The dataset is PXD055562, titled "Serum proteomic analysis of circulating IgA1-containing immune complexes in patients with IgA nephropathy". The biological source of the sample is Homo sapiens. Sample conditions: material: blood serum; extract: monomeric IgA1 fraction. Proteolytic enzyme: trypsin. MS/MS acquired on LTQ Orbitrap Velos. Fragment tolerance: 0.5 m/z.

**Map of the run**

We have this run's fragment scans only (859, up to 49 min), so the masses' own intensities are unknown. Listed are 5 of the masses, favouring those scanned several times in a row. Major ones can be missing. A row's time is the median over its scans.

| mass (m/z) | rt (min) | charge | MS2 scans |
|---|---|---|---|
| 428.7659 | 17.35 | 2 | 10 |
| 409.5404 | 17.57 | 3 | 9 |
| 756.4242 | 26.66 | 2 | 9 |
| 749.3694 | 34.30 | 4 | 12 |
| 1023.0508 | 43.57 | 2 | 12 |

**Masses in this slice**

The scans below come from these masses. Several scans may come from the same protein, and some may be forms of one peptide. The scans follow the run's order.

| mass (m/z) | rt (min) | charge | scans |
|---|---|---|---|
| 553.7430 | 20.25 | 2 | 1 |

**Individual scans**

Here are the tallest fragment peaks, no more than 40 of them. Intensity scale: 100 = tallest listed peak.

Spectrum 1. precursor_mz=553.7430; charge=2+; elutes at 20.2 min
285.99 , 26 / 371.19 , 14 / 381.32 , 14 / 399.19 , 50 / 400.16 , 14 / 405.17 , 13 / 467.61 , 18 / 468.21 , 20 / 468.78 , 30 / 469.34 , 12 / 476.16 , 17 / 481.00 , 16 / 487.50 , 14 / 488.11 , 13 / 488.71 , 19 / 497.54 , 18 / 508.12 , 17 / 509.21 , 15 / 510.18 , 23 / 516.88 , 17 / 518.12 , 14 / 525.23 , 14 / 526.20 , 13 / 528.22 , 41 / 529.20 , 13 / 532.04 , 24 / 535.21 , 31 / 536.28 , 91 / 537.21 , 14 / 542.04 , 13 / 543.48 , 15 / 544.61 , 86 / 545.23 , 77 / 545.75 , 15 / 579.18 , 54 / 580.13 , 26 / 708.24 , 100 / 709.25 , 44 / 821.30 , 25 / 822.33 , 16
Fragment annotation: b3 at 285.99; a4 at 371.19; b4 at 399.19; b4 isotope at 400.16; y3 at 405.17; y4 at 476.16; b5-H2O at 510.18; y9^2+ at 525.23; b5 at 528.22; b5 isotope at 529.20; precursor-H2O^2+ at 544.61; y5 at 579.18; y5 isotope at 580.13; y6 at 708.24; y6 isotope at 709.25; y7 at 821.30; y7 isotope at 822.33
Hits:
1. GDLLECADDR (prob. 0.99)
Protein: Albumin (ALB, P02768)

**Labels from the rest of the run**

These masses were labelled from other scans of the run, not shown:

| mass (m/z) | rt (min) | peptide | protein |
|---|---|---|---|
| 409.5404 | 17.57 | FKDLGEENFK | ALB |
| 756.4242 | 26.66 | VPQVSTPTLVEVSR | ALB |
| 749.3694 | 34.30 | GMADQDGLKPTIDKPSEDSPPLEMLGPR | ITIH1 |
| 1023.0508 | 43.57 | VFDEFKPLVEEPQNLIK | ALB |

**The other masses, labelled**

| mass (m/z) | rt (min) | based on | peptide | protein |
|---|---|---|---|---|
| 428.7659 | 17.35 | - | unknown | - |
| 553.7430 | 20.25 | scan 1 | GDLLECADDR | ALB |